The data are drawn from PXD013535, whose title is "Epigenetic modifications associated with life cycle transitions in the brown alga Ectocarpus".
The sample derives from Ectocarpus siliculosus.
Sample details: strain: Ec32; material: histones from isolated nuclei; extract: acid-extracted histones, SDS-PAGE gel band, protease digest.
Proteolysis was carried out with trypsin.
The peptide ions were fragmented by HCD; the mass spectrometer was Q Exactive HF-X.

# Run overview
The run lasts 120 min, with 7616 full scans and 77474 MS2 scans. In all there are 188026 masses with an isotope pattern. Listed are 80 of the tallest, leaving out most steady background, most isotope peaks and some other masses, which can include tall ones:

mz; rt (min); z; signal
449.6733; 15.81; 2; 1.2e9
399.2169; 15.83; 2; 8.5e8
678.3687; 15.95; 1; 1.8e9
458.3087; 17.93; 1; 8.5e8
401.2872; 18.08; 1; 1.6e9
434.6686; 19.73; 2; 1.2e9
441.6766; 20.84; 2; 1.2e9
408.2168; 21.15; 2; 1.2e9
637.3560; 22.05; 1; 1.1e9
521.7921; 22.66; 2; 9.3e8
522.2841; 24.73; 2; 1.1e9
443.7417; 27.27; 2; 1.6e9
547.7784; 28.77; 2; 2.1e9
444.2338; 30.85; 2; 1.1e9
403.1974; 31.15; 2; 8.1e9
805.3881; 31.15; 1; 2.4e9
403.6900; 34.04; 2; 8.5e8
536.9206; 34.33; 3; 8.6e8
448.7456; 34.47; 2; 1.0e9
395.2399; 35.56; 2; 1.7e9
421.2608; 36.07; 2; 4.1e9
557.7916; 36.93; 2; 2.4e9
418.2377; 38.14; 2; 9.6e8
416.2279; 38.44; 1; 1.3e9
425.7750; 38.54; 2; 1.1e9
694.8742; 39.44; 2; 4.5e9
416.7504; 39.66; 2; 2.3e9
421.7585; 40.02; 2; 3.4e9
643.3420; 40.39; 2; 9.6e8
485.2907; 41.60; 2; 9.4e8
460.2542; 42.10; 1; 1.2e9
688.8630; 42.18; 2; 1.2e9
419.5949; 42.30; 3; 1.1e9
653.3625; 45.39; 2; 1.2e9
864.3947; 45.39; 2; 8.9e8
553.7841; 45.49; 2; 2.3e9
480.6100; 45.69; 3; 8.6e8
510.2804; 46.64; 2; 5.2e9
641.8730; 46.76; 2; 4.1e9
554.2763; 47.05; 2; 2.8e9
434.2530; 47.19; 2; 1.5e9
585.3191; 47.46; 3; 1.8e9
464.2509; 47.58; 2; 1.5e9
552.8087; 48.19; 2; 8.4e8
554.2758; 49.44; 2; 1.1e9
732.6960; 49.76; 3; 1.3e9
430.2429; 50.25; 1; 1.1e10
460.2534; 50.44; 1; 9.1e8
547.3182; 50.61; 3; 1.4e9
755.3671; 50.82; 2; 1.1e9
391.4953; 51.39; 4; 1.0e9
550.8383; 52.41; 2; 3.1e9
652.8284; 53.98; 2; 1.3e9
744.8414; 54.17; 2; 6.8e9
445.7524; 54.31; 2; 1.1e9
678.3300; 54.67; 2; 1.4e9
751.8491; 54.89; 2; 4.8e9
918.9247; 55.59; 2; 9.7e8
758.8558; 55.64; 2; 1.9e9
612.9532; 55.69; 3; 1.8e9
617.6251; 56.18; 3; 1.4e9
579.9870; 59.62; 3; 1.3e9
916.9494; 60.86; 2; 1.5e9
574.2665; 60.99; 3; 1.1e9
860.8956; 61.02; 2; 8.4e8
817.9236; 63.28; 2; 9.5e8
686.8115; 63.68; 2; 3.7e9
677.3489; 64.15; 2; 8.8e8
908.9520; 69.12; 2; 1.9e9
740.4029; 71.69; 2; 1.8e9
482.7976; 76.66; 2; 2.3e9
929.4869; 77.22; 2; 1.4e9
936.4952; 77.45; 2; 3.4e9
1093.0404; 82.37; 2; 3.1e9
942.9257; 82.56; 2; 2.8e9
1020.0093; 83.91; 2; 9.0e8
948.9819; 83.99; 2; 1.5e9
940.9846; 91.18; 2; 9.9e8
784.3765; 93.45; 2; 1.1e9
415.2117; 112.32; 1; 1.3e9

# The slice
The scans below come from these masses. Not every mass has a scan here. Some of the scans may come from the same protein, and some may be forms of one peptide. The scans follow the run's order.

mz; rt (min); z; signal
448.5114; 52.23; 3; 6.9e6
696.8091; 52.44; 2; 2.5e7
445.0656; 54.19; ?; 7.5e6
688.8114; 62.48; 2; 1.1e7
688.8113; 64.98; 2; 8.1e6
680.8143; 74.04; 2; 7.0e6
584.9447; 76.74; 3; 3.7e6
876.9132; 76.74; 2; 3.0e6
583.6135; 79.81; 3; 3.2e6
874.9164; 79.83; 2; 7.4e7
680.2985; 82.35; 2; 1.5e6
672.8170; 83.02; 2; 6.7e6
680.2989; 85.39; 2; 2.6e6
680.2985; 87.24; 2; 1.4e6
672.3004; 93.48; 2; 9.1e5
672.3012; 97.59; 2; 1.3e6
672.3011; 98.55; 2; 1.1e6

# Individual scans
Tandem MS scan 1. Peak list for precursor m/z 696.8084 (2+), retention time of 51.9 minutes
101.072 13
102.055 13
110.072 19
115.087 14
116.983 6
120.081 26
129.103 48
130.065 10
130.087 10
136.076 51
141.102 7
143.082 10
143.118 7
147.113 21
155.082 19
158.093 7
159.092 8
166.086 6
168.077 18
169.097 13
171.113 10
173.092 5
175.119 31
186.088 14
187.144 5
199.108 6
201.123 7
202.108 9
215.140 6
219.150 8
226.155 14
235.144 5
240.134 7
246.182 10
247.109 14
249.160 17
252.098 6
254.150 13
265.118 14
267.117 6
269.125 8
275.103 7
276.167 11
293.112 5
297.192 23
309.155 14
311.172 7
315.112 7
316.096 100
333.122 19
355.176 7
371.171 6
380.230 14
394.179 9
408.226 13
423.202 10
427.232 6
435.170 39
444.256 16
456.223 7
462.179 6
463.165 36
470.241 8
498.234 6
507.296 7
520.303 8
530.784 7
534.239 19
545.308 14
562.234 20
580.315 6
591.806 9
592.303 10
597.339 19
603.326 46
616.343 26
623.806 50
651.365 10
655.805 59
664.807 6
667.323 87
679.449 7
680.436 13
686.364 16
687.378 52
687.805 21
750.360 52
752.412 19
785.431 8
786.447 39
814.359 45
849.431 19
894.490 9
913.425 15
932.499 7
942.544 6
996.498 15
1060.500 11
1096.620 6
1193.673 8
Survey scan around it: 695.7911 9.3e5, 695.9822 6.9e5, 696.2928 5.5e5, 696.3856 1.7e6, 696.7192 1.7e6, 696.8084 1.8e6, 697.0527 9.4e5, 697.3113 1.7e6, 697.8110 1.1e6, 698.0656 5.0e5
Assignments: 175.119 y1; 276.167 y2; 814.359 y6; 913.425 y7; 1060.500 y8; 186.088 b2; 333.122 b3; 168.077 b2-H2O; 269.125 b3-CH4SO; 315.112 b3-H2O; 316.096 b3-NH3; 462.179 b4-H2O; 463.165 b4-NH3; 562.234 b5-NH3; 101.072 a1; 158.093 a2; 664.807 p-CH4SO^2+; 687.805 p-H2O^2+; 394.179 int M(ox)FV; 120.081 immonium F
Peptide: QGM(ox)FVMPFM(diox)TR
How sure: uncertain
Close rivals: QGM(ox)FVM(diox)PFMTR (uncertain)
Localization is not certain.
Source protein: Photosystem II CP47 reaction center protein (psbB, D1J718)

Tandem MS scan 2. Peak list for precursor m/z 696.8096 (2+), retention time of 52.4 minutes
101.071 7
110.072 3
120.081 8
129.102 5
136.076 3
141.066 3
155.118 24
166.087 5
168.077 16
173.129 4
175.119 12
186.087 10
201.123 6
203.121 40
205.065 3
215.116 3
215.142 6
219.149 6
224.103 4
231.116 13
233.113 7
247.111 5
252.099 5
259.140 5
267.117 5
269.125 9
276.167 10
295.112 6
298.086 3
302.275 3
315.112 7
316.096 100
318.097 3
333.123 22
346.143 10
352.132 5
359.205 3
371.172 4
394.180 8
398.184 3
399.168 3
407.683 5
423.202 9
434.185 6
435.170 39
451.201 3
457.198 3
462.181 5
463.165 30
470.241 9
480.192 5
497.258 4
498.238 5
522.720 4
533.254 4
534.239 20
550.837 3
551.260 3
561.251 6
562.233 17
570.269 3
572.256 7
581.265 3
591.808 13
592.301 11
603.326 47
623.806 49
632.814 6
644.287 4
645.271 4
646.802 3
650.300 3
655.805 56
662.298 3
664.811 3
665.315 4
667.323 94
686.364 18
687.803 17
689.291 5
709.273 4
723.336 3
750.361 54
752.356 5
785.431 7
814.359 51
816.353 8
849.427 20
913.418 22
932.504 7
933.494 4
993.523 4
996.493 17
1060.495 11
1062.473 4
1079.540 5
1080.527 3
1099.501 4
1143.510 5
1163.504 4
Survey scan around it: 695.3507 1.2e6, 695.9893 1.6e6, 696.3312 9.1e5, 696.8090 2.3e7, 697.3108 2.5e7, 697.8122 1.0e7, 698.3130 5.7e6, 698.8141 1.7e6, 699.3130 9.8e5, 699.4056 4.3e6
Assignments: 175.119 y1; 276.167 y2; 814.359 y6; 407.683 y6^2+; 1060.495 y8; 186.087 b2; 333.123 b3; 480.192 b4; 259.140 y2-NH3; 399.168 y6-NH3^2+; 168.077 b2-H2O; 269.125 b3-CH4SO; 315.112 b3-H2O; 316.096 b3-NH3; 462.181 b4-H2O; 463.165 b4-NH3; 561.251 b5-H2O; 562.233 b5-NH3; 101.071 a1; 664.811 p-CH4SO^2+; 687.803 p-H2O^2+; 352.132 int GM(ox)F; 394.180 int M(ox)FV; 451.201 int GM(ox)FV; 120.081 immonium F; 665.315 p-CH4SO^2+ M+1
Peptide: QGM(ox)FVMPFM(diox)TR
How sure: uncertain
Close rivals: QGM(ox)FVM(diox)PFMTR (uncertain)
Localization is not certain.
Source protein: Photosystem II CP47 reaction center protein (psbB, D1J718)

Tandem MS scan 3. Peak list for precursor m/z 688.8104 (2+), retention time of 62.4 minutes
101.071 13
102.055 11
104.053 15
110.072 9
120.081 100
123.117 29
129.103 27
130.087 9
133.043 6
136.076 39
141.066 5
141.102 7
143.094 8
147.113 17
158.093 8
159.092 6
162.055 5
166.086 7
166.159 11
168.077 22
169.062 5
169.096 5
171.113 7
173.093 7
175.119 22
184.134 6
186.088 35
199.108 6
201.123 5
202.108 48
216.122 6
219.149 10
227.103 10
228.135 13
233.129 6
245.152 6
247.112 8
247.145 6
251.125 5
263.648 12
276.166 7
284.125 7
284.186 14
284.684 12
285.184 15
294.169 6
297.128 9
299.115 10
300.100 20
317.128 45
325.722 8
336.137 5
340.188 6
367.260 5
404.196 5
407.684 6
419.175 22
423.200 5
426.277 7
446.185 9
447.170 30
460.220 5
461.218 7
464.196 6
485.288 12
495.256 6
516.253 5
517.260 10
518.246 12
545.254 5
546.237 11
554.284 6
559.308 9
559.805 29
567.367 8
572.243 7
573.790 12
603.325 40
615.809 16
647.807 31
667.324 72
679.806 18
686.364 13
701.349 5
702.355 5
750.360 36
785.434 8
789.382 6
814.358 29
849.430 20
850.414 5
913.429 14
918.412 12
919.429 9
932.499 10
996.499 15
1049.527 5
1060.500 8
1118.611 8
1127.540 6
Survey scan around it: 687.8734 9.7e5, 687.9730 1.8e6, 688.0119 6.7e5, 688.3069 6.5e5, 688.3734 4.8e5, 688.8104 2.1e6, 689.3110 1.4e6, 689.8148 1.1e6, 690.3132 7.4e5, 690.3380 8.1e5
Assignments: 175.119 y1; 276.166 y2; 423.200 y3; 667.324 y5; 814.358 y6; 407.684 y6^2+; 913.429 y7; 1060.500 y8; 186.088 b2; 317.128 b3; 464.196 b4; 603.325 y5-CH4SO; 750.360 y6-CH4SO; 849.430 y7-CH4SO; 996.499 y8-CH4SO; 1127.540 y9-CH4SO; 168.077 b2-H2O; 169.062 b2-NH3; 299.115 b3-H2O; 300.100 b3-NH3; 446.185 b4-H2O; 447.170 b4-NH3; 545.254 b5-H2O; 546.237 b5-NH3; 101.071 a1; 158.093 a2; 679.806 p-H2O^2+; 336.137 int GMF; 104.053 immonium M; 120.081 immonium F
Peptide: QGMFVM(ox)PFM(ox)TR
How sure: secure
Source protein: Photosystem II CP47 reaction center protein (psbB, D1J718)

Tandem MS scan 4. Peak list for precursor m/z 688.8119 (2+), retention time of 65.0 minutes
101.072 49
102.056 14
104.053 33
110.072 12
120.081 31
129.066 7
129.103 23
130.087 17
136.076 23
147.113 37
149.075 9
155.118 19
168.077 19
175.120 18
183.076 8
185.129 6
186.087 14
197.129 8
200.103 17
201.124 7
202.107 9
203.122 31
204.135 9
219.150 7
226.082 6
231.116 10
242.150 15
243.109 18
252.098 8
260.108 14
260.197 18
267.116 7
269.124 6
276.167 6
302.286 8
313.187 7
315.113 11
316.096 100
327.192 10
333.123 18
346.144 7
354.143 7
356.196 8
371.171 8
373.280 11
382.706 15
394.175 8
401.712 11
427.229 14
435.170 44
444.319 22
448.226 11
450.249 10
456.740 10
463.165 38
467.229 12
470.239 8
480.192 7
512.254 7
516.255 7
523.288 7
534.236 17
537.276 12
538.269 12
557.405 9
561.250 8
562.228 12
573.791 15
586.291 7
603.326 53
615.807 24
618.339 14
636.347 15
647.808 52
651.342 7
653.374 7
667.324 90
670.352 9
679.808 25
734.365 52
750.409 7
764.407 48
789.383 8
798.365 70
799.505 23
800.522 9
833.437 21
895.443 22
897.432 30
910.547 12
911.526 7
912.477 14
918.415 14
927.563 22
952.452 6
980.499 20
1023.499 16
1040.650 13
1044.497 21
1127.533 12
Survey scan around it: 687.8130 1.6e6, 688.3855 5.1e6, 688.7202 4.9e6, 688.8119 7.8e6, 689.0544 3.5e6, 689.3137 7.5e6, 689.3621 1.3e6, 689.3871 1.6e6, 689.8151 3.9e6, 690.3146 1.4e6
The same precursor as scan 3, but 3 min later. A modification may sit on another residue here, which would move the fragments between the two sites. The peaks in common include that scan's b2, y1, y2 and y5.
Assignments: 175.120 y1; 276.167 y2; 667.324 y5; 798.365 y6; 897.432 y7; 1044.497 y8; 186.087 b2; 333.123 b3; 480.192 b4; 603.326 y5-CH4SO; 734.365 y6-CH4SO; 833.437 y7-CH4SO; 980.499 y8-CH4SO; 1127.533 y9-CH4SO; 168.077 b2-H2O; 269.124 b3-CH4SO; 315.113 b3-H2O; 316.096 b3-NH3; 463.165 b4-NH3; 561.250 b5-H2O; 562.228 b5-NH3; 101.072 a1; 679.808 p-H2O^2+; 104.053 immonium M; 120.081 immonium F
Peptide: QGM(ox)FVMPFM(ox)TR
How sure: secure
Source protein: Photosystem II CP47 reaction center protein (psbB, D1J718)
Looks chimeric with: AQLHSVQMQLQNQIALIK, 3+, precursor 688.39. Ions: 147.113 y1; 200.103 b2; 260.197 y2; 313.187 b3; 373.280 y3; 444.319 y4; 450.249 b4; 537.276 b5; 557.405 y5; 636.347 b6; 764.407 b7; 799.505 y7; 895.443 b8; 927.563 y8; 1023.499 b9; 1040.650 y9

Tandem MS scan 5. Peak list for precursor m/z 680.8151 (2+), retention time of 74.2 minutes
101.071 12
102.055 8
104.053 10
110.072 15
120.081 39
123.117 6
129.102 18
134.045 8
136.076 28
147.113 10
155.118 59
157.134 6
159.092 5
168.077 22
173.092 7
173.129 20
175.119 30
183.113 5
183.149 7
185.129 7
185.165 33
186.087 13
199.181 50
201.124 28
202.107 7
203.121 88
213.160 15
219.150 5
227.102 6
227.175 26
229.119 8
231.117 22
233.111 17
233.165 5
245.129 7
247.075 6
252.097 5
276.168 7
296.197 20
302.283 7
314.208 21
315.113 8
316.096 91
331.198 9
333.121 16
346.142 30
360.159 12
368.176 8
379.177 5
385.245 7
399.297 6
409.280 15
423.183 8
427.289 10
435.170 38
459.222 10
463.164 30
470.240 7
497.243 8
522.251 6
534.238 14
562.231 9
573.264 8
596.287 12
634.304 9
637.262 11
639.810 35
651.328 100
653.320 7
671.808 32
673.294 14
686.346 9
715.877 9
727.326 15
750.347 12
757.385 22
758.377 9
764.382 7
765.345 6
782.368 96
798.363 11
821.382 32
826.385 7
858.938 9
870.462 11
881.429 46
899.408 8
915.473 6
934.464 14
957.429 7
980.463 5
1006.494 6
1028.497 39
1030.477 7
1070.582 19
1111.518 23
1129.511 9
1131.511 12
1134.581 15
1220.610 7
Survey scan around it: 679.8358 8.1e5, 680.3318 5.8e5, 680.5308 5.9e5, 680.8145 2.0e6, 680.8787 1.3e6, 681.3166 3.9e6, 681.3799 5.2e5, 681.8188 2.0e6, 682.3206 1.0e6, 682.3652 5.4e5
Against scan 3, this peptide measures about 15.99 Da lighter. The peaks in common include that scan's b2, y1 and y2. Moved by the same mass: that scan's y5 to 651.328.
Assignments: 175.119 y1; 276.168 y2; 651.328 y5; 782.368 y6; 881.429 y7; 1028.497 y8; 186.087 b2; 333.121 b3; 634.304 y5-NH3; 765.345 y6-NH3; 168.077 b2-H2O; 315.113 b3-H2O; 316.096 b3-NH3; 463.164 b4-NH3; 562.231 b5-NH3; 101.071 a1; 671.808 p-H2O^2+; 104.053 immonium M; 120.081 immonium F
Peptide: QGM(ox)FVMPFMTR
How sure: secure
Source protein: Photosystem II CP47 reaction center protein (psbB, D1J718)
Looks chimeric with: LISLIAIEEGM(ox)R, 2+, precursor 680.88. Ions: 227.175 b2; 314.208 b3; 379.177 y3; 427.289 b4; 637.262 y5; 750.347 y6; 821.382 y7; 934.464 y8; 1134.581 y10

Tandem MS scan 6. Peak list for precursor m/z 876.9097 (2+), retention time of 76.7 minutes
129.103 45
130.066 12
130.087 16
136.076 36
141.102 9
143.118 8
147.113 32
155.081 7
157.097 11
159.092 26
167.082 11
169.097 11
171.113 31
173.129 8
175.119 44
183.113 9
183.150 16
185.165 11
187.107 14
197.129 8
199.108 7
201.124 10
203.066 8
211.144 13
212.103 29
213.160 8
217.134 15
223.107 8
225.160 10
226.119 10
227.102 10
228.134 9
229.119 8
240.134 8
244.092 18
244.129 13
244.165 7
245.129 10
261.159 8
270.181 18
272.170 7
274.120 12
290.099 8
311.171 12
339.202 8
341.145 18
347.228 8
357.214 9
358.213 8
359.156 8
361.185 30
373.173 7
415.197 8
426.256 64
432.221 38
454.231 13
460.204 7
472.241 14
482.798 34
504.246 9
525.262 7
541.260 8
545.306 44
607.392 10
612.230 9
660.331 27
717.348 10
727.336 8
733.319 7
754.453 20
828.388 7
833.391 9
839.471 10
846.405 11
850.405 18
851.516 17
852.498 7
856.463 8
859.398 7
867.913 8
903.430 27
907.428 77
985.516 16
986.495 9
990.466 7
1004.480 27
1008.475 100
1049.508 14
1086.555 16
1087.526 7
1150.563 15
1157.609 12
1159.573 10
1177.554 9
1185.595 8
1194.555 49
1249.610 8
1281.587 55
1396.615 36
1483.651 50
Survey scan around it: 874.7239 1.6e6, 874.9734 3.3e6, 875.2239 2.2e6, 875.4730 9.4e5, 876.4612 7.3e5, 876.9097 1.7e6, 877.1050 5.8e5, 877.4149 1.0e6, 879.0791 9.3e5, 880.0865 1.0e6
Assignments: none
Peptide: no reliable match

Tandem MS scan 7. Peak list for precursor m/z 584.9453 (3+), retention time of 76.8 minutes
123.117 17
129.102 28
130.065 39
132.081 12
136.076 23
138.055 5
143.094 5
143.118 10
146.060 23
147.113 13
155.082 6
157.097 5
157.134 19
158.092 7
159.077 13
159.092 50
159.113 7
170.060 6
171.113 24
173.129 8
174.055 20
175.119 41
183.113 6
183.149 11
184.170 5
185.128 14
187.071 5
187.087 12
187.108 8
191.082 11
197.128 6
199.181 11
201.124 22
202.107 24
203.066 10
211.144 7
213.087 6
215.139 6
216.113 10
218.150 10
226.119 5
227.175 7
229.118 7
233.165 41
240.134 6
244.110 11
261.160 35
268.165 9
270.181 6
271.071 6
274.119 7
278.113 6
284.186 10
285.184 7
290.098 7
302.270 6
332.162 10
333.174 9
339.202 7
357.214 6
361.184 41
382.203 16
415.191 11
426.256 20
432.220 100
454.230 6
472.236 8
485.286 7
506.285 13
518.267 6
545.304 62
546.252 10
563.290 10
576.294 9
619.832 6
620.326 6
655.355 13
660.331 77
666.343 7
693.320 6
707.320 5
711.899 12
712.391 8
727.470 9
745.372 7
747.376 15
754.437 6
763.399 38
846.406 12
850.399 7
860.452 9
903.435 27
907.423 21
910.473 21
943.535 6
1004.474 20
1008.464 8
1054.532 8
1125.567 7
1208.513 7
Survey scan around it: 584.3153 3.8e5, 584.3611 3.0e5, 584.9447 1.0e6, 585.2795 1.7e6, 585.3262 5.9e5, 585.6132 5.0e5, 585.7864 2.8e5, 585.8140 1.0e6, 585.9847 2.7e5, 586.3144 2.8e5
Assignments: 175.119 y1; 361.184 y3; 432.220 y4; 545.304 y5; 660.331 y6; 846.406 y7; 903.435 y8; 1004.474 y9; 171.113 b2; 270.181 b3; 357.214 b4; 472.236 b5; 850.399 b8; 907.423 b9; 1208.513 b11; 158.092 y1-NH3; 415.191 y4-NH3; 339.202 b4-H2O; 454.230 b5-H2O; 143.118 a2; 290.098 int SDS; 159.092 immonium W
Peptide: LGVSDSW(kyn)TGWDIAGER
How sure: probable
Source protein: Photosystem II CP47 reaction center protein (psbB, D1J718)

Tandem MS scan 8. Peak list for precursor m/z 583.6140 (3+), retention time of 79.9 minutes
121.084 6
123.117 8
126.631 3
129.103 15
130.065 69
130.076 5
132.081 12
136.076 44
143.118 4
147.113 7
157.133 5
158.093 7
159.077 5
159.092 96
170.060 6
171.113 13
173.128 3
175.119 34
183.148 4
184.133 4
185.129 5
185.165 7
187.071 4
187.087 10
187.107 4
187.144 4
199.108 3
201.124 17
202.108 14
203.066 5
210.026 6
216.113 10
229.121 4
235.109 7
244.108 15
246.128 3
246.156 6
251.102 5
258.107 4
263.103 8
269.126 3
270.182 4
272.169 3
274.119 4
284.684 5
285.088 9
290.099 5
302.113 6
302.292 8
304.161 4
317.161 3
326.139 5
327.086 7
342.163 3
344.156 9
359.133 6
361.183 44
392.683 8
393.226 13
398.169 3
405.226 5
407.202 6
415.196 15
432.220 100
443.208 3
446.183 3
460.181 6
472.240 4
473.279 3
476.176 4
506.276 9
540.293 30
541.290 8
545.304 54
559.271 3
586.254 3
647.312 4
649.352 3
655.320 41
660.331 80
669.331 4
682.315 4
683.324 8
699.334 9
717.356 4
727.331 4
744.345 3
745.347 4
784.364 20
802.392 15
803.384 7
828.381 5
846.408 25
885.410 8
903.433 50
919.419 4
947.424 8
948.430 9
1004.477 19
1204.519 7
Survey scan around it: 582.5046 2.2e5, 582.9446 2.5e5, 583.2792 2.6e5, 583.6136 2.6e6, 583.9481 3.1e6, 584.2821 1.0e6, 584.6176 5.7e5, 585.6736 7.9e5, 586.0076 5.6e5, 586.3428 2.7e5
Against scan 7, this peptide measures about 3.99 Da lighter. The peaks in common include that scan's b3, b5, y1, y3, y4, y5, y6 and y9. Shifted by that mass: scan 7's b8 to 846.408, b11 to 1204.519.
Assignments: 175.119 y1; 304.161 y2; 361.183 y3; 432.220 y4; 545.304 y5; 660.331 y6; 1004.477 y9; 171.113 b2; 270.182 b3; 472.240 b5; 559.271 b6; 745.347 b7; 846.408 b8; 1204.519 b11; 158.093 y1-NH3; 344.156 y3-NH3; 415.196 y4-NH3; 443.208 y8-H2O^2+; 828.381 b8-H2O; 885.410 b9-H2O; 143.118 a2; 717.356 a7; 157.133 int IA-CO; 159.077 int TG; 185.129 int IA; 187.071 int GE; 187.107 int VS; 203.066 int SD; 216.113 int GW-CO; 244.108 int GW; 258.107 int AGE; 274.119 int SW; 290.099 int SDS; 302.113 int WD; 359.133 int GWD; 460.181 int TGWD; 476.176 int SDSW; 159.092 immonium W
Peptide: LGVSDSWTGWDIAGER
How sure: secure
Source protein: Photosystem II CP47 reaction center protein (psbB, D1J718)

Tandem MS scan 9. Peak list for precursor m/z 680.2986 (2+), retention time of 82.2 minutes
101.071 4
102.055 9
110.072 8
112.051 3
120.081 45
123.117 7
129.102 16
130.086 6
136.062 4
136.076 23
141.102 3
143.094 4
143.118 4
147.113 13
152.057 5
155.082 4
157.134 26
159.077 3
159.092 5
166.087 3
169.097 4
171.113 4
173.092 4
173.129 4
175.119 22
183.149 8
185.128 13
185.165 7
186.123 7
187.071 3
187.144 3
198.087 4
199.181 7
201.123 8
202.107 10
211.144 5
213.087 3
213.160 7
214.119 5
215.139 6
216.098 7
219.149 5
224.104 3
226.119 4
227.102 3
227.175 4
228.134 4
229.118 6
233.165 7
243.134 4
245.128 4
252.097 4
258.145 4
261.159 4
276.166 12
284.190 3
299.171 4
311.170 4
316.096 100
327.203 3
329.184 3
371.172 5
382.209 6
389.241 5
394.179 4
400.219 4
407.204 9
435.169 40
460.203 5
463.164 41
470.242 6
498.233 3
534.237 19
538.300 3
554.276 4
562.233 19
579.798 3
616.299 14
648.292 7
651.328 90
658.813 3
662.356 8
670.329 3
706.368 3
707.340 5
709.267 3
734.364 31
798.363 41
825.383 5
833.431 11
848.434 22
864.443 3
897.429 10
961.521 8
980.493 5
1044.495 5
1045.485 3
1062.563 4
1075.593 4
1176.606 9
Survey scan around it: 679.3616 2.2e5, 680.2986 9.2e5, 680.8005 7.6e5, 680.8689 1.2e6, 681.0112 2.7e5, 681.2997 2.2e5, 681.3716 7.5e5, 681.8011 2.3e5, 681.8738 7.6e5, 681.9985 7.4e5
Compared with scan 5, the neutral mass is about 1.03 Da lighter. The peaks in common include that scan's y1, y2 and y5.
Assignments: 175.119 y1; 276.166 y2; 407.204 y3; 554.276 y4; 651.328 y5; 798.363 y6; 897.429 y7; 1044.495 y8; 316.096 b3; 463.164 b4; 562.233 b5; 709.267 b6; 734.364 y6-CH4SO; 833.431 y7-CH4SO; 252.097 b3-CH4SO; 498.233 b5-CH4SO; 435.169 a4; 534.237 a5; 245.128 int PF; 394.179 int M(ox)FV; 101.071 immonium Q; 120.081 immonium F
Peptide: (pyro)-QGM(ox)FVM(ox)PFMTR
How sure: secure
Source protein: Photosystem II CP47 reaction center protein (psbB, D1J718)
Looks chimeric with: AINTLWC(cam)ILEK, 2+, precursor 680.87. Ions: 147.113 y1; 185.128 b2; 299.171 b3; 389.241 y3; 400.219 b4; 662.356 y5; 848.434 y6; 961.521 y7; 1062.563 y8; 1176.606 y9

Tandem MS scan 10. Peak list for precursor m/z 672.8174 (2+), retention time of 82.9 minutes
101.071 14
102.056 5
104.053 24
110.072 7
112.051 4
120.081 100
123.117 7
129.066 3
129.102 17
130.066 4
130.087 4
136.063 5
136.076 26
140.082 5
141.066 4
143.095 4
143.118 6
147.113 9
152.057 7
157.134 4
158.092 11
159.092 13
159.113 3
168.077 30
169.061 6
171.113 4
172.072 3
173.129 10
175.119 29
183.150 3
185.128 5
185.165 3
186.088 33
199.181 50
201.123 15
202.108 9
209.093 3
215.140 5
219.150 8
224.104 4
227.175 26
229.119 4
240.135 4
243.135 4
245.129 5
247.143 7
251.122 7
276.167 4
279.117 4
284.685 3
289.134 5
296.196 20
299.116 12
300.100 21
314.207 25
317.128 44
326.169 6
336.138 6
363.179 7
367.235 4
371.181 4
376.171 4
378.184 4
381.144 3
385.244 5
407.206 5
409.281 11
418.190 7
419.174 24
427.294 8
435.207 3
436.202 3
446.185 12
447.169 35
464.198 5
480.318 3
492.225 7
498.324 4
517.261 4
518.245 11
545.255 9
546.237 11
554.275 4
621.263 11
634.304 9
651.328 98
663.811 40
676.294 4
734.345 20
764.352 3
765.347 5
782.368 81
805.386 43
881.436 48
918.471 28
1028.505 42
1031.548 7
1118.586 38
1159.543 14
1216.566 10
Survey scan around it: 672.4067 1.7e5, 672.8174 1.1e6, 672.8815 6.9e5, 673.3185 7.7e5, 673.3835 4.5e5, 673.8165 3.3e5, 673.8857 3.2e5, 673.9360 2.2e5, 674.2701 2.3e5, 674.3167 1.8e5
Compared with scan 5, the neutral mass is about 16.00 Da lighter. The peaks in common include that scan's b2, y1, y2, y5, y6, y7 and y8. Shifted by that mass: that scan's b3 to 317.128.
Assignments: 175.119 y1; 276.167 y2; 407.206 y3; 554.275 y4; 651.328 y5; 326.169 y5^2+; 782.368 y6; 881.436 y7; 1028.505 y8; 1159.543 y9; 1216.566 y10; 186.088 b2; 317.128 b3; 464.198 b4; 634.304 y5-NH3; 764.352 y6-H2O; 765.347 y6-NH3; 168.077 b2-H2O; 169.061 b2-NH3; 299.116 b3-H2O; 300.100 b3-NH3; 446.185 b4-H2O; 447.169 b4-NH3; 545.255 b5-H2O; 546.237 b5-NH3; 676.294 b6-H2O; 101.071 a1; 158.092 a2; 289.134 a3; 436.202 a4; 663.811 p-H2O^2+; 219.150 int FV-CO; 245.129 int PF; 247.143 int FV; 251.122 int MF-CO; 279.117 int MF; 336.138 int GMF; 376.171 int MPF; 378.184 int MFV; 435.207 int GMFV; 104.053 immonium M; 120.081 immonium F
Peptide: QGMFVMPFMTR
How sure: secure
Source protein: Photosystem II CP47 reaction center protein (psbB, D1J718)
Looks chimeric with: LISLIAIEEGMR, 2+, precursor 672.88. Ions: 227.175 b2; 314.207 b3; 363.179 y3; 427.294 b4; 492.225 y4; 621.263 y5; 734.345 y6; 805.386 y7; 918.471 y8; 1031.548 y9; 1118.586 y10

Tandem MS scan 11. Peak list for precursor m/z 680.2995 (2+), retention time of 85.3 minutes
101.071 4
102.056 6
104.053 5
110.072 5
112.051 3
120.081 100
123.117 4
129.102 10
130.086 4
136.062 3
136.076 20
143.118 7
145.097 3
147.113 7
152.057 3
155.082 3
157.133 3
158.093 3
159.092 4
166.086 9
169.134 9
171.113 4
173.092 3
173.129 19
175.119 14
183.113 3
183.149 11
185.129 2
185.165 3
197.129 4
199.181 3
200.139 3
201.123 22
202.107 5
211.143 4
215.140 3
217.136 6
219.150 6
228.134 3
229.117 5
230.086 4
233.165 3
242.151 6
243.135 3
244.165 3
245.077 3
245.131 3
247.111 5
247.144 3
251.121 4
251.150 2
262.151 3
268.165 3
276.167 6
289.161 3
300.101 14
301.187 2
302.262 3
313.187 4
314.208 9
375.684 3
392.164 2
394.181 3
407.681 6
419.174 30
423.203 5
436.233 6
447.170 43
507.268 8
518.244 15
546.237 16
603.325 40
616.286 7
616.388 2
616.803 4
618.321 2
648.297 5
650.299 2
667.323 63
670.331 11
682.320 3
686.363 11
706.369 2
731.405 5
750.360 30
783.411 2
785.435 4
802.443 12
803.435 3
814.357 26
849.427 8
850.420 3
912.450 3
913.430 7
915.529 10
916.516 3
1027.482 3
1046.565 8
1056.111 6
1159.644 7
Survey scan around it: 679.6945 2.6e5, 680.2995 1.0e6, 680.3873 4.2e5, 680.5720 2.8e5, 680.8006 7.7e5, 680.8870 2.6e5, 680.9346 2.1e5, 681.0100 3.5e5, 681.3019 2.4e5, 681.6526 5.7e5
Compared with scan 3, this peptide measures about 17.02 Da lighter. The peaks in common include that scan's y1, y2, y3, y5, y6, y6^2+ and y7. Shifted by that mass: scan 3's b3 to 300.101, b4 to 447.170.
Assignments: 175.119 y1; 276.167 y2; 423.203 y3; 667.323 y5; 814.357 y6; 407.681 y6^2+; 913.430 y7; 300.101 b3; 447.170 b4; 546.237 b5; 158.093 y1-NH3; 603.325 y5-CH4SO; 650.299 y5-NH3; 750.360 y6-CH4SO; 375.684 y6-CH4SO^2+; 849.427 y7-CH4SO; 419.174 a4; 518.244 a5; 648.297 p-CH4SO^2+; 392.164 int M(ox)PF; 394.181 int FVM(ox); 101.071 immonium Q; 104.053 immonium M; 120.081 immonium F
Peptide: (pyro)-QGMFVM(ox)PFM(ox)TR
How sure: secure
Source protein: Photosystem II CP47 reaction center protein (psbB, D1J718)
Looks chimeric with: TVLMLADQLLSR, 2+, precursor 680.39. Ions: 201.123 b2; 262.151 y2; 314.208 b3; 731.405 y6; 802.443 y7; 915.529 y8; 1046.565 y9; 1159.644 y10

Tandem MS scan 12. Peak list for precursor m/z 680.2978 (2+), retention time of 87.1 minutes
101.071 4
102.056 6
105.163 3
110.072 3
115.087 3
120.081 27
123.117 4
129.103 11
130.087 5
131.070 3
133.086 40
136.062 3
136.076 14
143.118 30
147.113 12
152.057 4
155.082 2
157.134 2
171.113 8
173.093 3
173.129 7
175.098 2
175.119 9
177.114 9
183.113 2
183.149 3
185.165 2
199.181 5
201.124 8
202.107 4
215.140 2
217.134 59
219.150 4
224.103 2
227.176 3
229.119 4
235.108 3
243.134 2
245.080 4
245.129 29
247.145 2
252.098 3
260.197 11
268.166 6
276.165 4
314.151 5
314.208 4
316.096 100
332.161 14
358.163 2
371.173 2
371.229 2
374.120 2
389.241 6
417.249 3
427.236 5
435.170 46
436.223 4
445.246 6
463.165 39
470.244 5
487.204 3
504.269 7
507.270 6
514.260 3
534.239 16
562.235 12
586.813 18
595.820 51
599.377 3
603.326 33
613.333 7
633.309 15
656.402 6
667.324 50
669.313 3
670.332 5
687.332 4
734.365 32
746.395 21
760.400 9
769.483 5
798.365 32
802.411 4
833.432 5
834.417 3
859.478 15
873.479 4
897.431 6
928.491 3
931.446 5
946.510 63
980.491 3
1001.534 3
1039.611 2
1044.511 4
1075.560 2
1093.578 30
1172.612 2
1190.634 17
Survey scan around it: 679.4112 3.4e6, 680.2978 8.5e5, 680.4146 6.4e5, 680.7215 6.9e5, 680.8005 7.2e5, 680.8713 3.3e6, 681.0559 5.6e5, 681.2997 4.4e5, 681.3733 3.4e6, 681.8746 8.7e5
The same precursor as scan 9, but 5 min later. A modification may sit on another residue here, which would move the fragments between the two sites. The peaks in common include that scan's b3, b4, b5, y1, y2, y6, y7 and y8.
Assignments: 175.119 y1; 276.165 y2; 667.324 y5; 798.365 y6; 897.431 y7; 1044.511 y8; 316.096 b3; 463.165 b4; 562.235 b5; 603.326 y5-CH4SO; 734.365 y6-CH4SO; 833.432 y7-CH4SO; 252.098 b3-CH4SO; 435.170 a4; 534.239 a5; 101.071 immonium Q; 120.081 immonium F
Peptide: (pyro)-QGM(ox)FVMPFM(ox)TR
How sure: secure
Source protein: Photosystem II CP47 reaction center protein (psbB, D1J718)
Looks chimeric with: GLPFSLLEDEIK, 2+, precursor 680.87. Ions: 147.113 y1; 171.113 b2; 260.197 y2; 268.166 b3; 389.241 y3; 504.269 y4; 633.309 y5; 746.395 y6; 859.478 y7; 946.510 y8; 1093.578 y9; 1190.634 y10

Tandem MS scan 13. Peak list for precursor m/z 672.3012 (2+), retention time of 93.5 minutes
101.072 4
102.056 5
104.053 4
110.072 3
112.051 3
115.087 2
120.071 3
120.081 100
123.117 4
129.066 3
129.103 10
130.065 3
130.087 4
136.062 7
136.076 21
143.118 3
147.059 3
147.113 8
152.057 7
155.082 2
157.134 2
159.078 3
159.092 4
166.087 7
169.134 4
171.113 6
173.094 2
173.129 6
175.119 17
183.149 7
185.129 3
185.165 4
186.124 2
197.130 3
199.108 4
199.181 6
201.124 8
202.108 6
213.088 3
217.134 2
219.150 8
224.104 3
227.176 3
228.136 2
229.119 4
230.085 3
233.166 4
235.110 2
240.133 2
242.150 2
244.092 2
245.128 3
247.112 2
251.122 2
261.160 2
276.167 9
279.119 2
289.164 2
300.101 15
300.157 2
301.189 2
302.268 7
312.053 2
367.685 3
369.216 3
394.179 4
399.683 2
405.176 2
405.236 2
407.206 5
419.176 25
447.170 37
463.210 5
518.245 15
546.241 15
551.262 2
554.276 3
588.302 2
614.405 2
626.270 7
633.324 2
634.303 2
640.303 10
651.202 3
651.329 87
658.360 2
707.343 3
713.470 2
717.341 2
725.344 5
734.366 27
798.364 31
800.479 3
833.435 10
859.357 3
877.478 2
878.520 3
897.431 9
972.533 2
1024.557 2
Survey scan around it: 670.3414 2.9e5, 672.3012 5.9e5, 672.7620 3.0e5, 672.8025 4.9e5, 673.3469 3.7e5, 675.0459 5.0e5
Compared with scan 12, this peptide measures about 15.99 Da lighter. Shared peaks include that scan's y1, y2, y6 and y7. Moved by the same mass: scan 12's b3 to 300.101, b4 to 447.170, b5 to 546.241, y5 to 651.329.
Assignments: 175.119 y1; 276.167 y2; 407.206 y3; 554.276 y4; 651.329 y5; 798.364 y6; 399.683 y6^2+; 897.431 y7; 300.101 b3; 447.170 b4; 546.241 b5; 633.324 y5-H2O; 634.303 y5-NH3; 734.366 y6-CH4SO; 367.685 y6-CH4SO^2+; 833.435 y7-CH4SO; 419.176 a4; 518.245 a5; 640.303 p-CH4SO^2+; 217.134 int PF-CO; 245.128 int PF; 247.112 int VM(ox); 251.122 int MF-CO; 279.119 int MF; 394.179 int FVM(ox); 101.072 immonium Q; 104.053 immonium M; 120.081 immonium F
Peptide: (pyro)-QGMFVM(ox)PFMTR
How sure: secure
Source protein: Photosystem II CP47 reaction center protein (psbB, D1J718)

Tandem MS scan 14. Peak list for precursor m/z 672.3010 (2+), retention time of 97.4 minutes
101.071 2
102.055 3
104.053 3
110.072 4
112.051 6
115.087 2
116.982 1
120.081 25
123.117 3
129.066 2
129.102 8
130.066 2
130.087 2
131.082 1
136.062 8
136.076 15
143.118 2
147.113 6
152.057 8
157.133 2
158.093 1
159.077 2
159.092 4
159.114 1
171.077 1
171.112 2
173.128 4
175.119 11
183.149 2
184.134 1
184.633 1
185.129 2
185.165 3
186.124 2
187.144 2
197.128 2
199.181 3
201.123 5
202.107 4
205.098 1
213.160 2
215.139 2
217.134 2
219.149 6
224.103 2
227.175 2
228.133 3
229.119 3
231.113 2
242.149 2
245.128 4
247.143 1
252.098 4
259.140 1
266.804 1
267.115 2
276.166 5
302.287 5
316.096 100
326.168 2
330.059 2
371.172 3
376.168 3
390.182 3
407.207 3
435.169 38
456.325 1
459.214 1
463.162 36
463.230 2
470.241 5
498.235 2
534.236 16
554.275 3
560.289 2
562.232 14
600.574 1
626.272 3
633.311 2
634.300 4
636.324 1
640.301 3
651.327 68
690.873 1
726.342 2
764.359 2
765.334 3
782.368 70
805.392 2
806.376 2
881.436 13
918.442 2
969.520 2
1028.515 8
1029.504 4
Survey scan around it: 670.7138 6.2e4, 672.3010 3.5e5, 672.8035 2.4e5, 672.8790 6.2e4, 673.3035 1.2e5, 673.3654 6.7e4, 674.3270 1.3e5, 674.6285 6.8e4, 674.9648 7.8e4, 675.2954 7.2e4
Same precursor as scan 13, but 4 min later. A modification may sit on another residue here, which would move the fragments between the two sites. Recurring here: that scan's y1, y2, y3, y4 and y5.
Assignments: 175.119 y1; 276.166 y2; 407.207 y3; 554.275 y4; 651.327 y5; 326.168 y5^2+; 782.368 y6; 881.436 y7; 316.096 b3; 463.162 b4; 562.232 b5; 158.093 y1-NH3; 259.140 y2-NH3; 390.182 y3-NH3; 633.311 y5-H2O; 634.300 y5-NH3; 764.359 y6-H2O; 765.334 y6-NH3; 252.098 b3-CH4SO; 498.235 b5-CH4SO; 435.169 a4; 534.236 a5; 640.301 p-CH4SO^2+; 217.134 int PF-CO; 219.149 int FV-CO; 245.128 int PF; 247.143 int FV; 376.168 int MPF; 101.071 immonium Q; 104.053 immonium M; 120.081 immonium F
Peptide: (pyro)-QGM(ox)FVMPFMTR
How sure: secure
Source protein: Photosystem II CP47 reaction center protein (psbB, D1J718)

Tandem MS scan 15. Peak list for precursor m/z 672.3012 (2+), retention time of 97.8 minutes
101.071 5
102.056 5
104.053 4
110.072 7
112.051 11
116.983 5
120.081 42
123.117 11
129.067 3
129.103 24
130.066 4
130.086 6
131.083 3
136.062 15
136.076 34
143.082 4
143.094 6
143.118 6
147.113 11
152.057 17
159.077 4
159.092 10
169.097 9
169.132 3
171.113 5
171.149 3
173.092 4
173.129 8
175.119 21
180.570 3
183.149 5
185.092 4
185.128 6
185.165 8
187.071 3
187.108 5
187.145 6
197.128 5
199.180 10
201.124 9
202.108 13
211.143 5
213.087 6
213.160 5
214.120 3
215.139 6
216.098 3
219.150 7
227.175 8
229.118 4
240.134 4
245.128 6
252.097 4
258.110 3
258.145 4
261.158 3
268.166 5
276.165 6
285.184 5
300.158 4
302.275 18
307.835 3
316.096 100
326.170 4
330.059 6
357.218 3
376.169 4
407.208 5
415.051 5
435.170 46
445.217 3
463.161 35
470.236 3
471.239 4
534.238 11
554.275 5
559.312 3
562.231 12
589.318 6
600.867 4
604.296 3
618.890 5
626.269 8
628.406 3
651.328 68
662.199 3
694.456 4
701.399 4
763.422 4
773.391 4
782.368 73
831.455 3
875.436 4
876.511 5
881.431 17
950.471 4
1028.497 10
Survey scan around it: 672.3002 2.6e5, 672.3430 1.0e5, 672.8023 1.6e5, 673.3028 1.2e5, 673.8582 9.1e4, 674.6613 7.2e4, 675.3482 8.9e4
Same precursor as scan 13, but 4 min later. A modification may sit on another residue here, which would move the fragments between the two sites. Shared peaks include that scan's y1, y2, y3, y4 and y5.
Assignments: 175.119 y1; 276.165 y2; 407.208 y3; 554.275 y4; 651.328 y5; 326.170 y5^2+; 782.368 y6; 881.431 y7; 1028.497 y8; 316.096 b3; 463.161 b4; 562.231 b5; 252.097 b3-CH4SO; 435.170 a4; 534.238 a5; 245.128 int PF; 376.169 int MPF; 101.071 immonium Q; 104.053 immonium M; 120.081 immonium F
Peptide: (pyro)-QGM(ox)FVMPFMTR
How sure: secure
Source protein: Photosystem II CP47 reaction center protein (psbB, D1J718)

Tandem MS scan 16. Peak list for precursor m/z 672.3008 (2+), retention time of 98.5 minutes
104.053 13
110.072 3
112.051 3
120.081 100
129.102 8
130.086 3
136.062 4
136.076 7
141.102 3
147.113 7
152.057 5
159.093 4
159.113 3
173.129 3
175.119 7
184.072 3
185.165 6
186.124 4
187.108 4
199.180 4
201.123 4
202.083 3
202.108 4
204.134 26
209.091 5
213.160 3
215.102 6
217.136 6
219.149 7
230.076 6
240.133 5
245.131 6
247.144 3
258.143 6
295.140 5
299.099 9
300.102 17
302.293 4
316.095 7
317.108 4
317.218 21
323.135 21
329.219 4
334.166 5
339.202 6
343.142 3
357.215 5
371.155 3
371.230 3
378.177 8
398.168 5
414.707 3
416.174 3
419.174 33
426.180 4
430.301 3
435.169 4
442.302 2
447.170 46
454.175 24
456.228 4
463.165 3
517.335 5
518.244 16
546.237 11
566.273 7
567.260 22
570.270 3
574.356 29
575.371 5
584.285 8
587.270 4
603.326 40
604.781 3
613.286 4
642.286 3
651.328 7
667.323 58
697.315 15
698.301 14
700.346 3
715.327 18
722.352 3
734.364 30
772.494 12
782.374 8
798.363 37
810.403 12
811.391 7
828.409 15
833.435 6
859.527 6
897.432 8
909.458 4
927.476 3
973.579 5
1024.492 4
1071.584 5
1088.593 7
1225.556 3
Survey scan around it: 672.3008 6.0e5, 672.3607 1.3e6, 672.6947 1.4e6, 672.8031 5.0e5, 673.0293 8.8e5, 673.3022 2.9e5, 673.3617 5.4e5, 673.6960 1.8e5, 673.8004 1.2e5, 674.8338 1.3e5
Same precursor as scan 13, but 5 min later. A modification may sit on another residue here, which would move the fragments between the two sites. Recurring here: scan 13's b3, b4, b5, y1, y6 and y7.
Assignments: 175.119 y1; 570.270 y4; 667.323 y5; 334.166 y5^2+; 798.363 y6; 897.432 y7; 300.102 b3; 447.170 b4; 546.237 b5; 603.326 y5-CH4SO; 734.364 y6-CH4SO; 833.435 y7-CH4SO; 419.174 a4; 518.244 a5; 104.053 immonium M; 120.081 immonium F
Peptide: (pyro)-QGMFVMPFM(ox)TR
How sure: secure
Source protein: Photosystem II CP47 reaction center protein (psbB, D1J718)
Looks chimeric with: QPGGMLMLVDNSVVGSIIGK, 3+, precursor 672.36. Ions: 147.113 y1; 204.134 y2; 317.218 y3; 430.301 y4; 517.335 y5; 574.356 y6; 584.285 b6; 715.327 b7; 772.494 y8; 828.409 b8; 859.527 y9; 927.476 b9; 1088.593 y11

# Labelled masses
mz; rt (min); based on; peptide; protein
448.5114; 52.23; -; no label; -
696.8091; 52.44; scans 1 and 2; QGM(ox)FVMPFM(diox)TR (site uncertain); psbB
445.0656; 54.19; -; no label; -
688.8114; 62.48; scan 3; QGMFVM(ox)PFM(ox)TR; psbB
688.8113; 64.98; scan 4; QGM(ox)FVMPFM(ox)TR; psbB
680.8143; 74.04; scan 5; QGM(ox)FVMPFMTR; psbB
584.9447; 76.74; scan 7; LGVSDSW(kyn)TGWDIAGER; psbB
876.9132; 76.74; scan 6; no label; -
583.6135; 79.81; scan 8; LGVSDSWTGWDIAGER; psbB
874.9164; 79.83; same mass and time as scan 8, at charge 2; LGVSDSWTGWDIAGER; psbB
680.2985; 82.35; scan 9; (pyro)-QGM(ox)FVM(ox)PFMTR; psbB
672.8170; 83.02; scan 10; QGMFVMPFMTR; psbB
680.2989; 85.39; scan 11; (pyro)-QGMFVM(ox)PFM(ox)TR; psbB
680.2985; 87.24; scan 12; (pyro)-QGM(ox)FVMPFM(ox)TR; psbB
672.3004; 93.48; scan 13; (pyro)-QGMFVM(ox)PFMTR; psbB
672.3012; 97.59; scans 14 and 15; (pyro)-QGM(ox)FVMPFMTR; psbB
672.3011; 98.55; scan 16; (pyro)-QGMFVMPFM(ox)TR; psbB

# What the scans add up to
- Scans 1, 2, 3, 4, 5, 7, 8, 9, 10, 11, 12, 13, 14, 15 and 16: 2 peptides of Photosystem II CP47 reaction center protein (psbB, D1J718). These scans cover residues 58-84 of its 510 residues.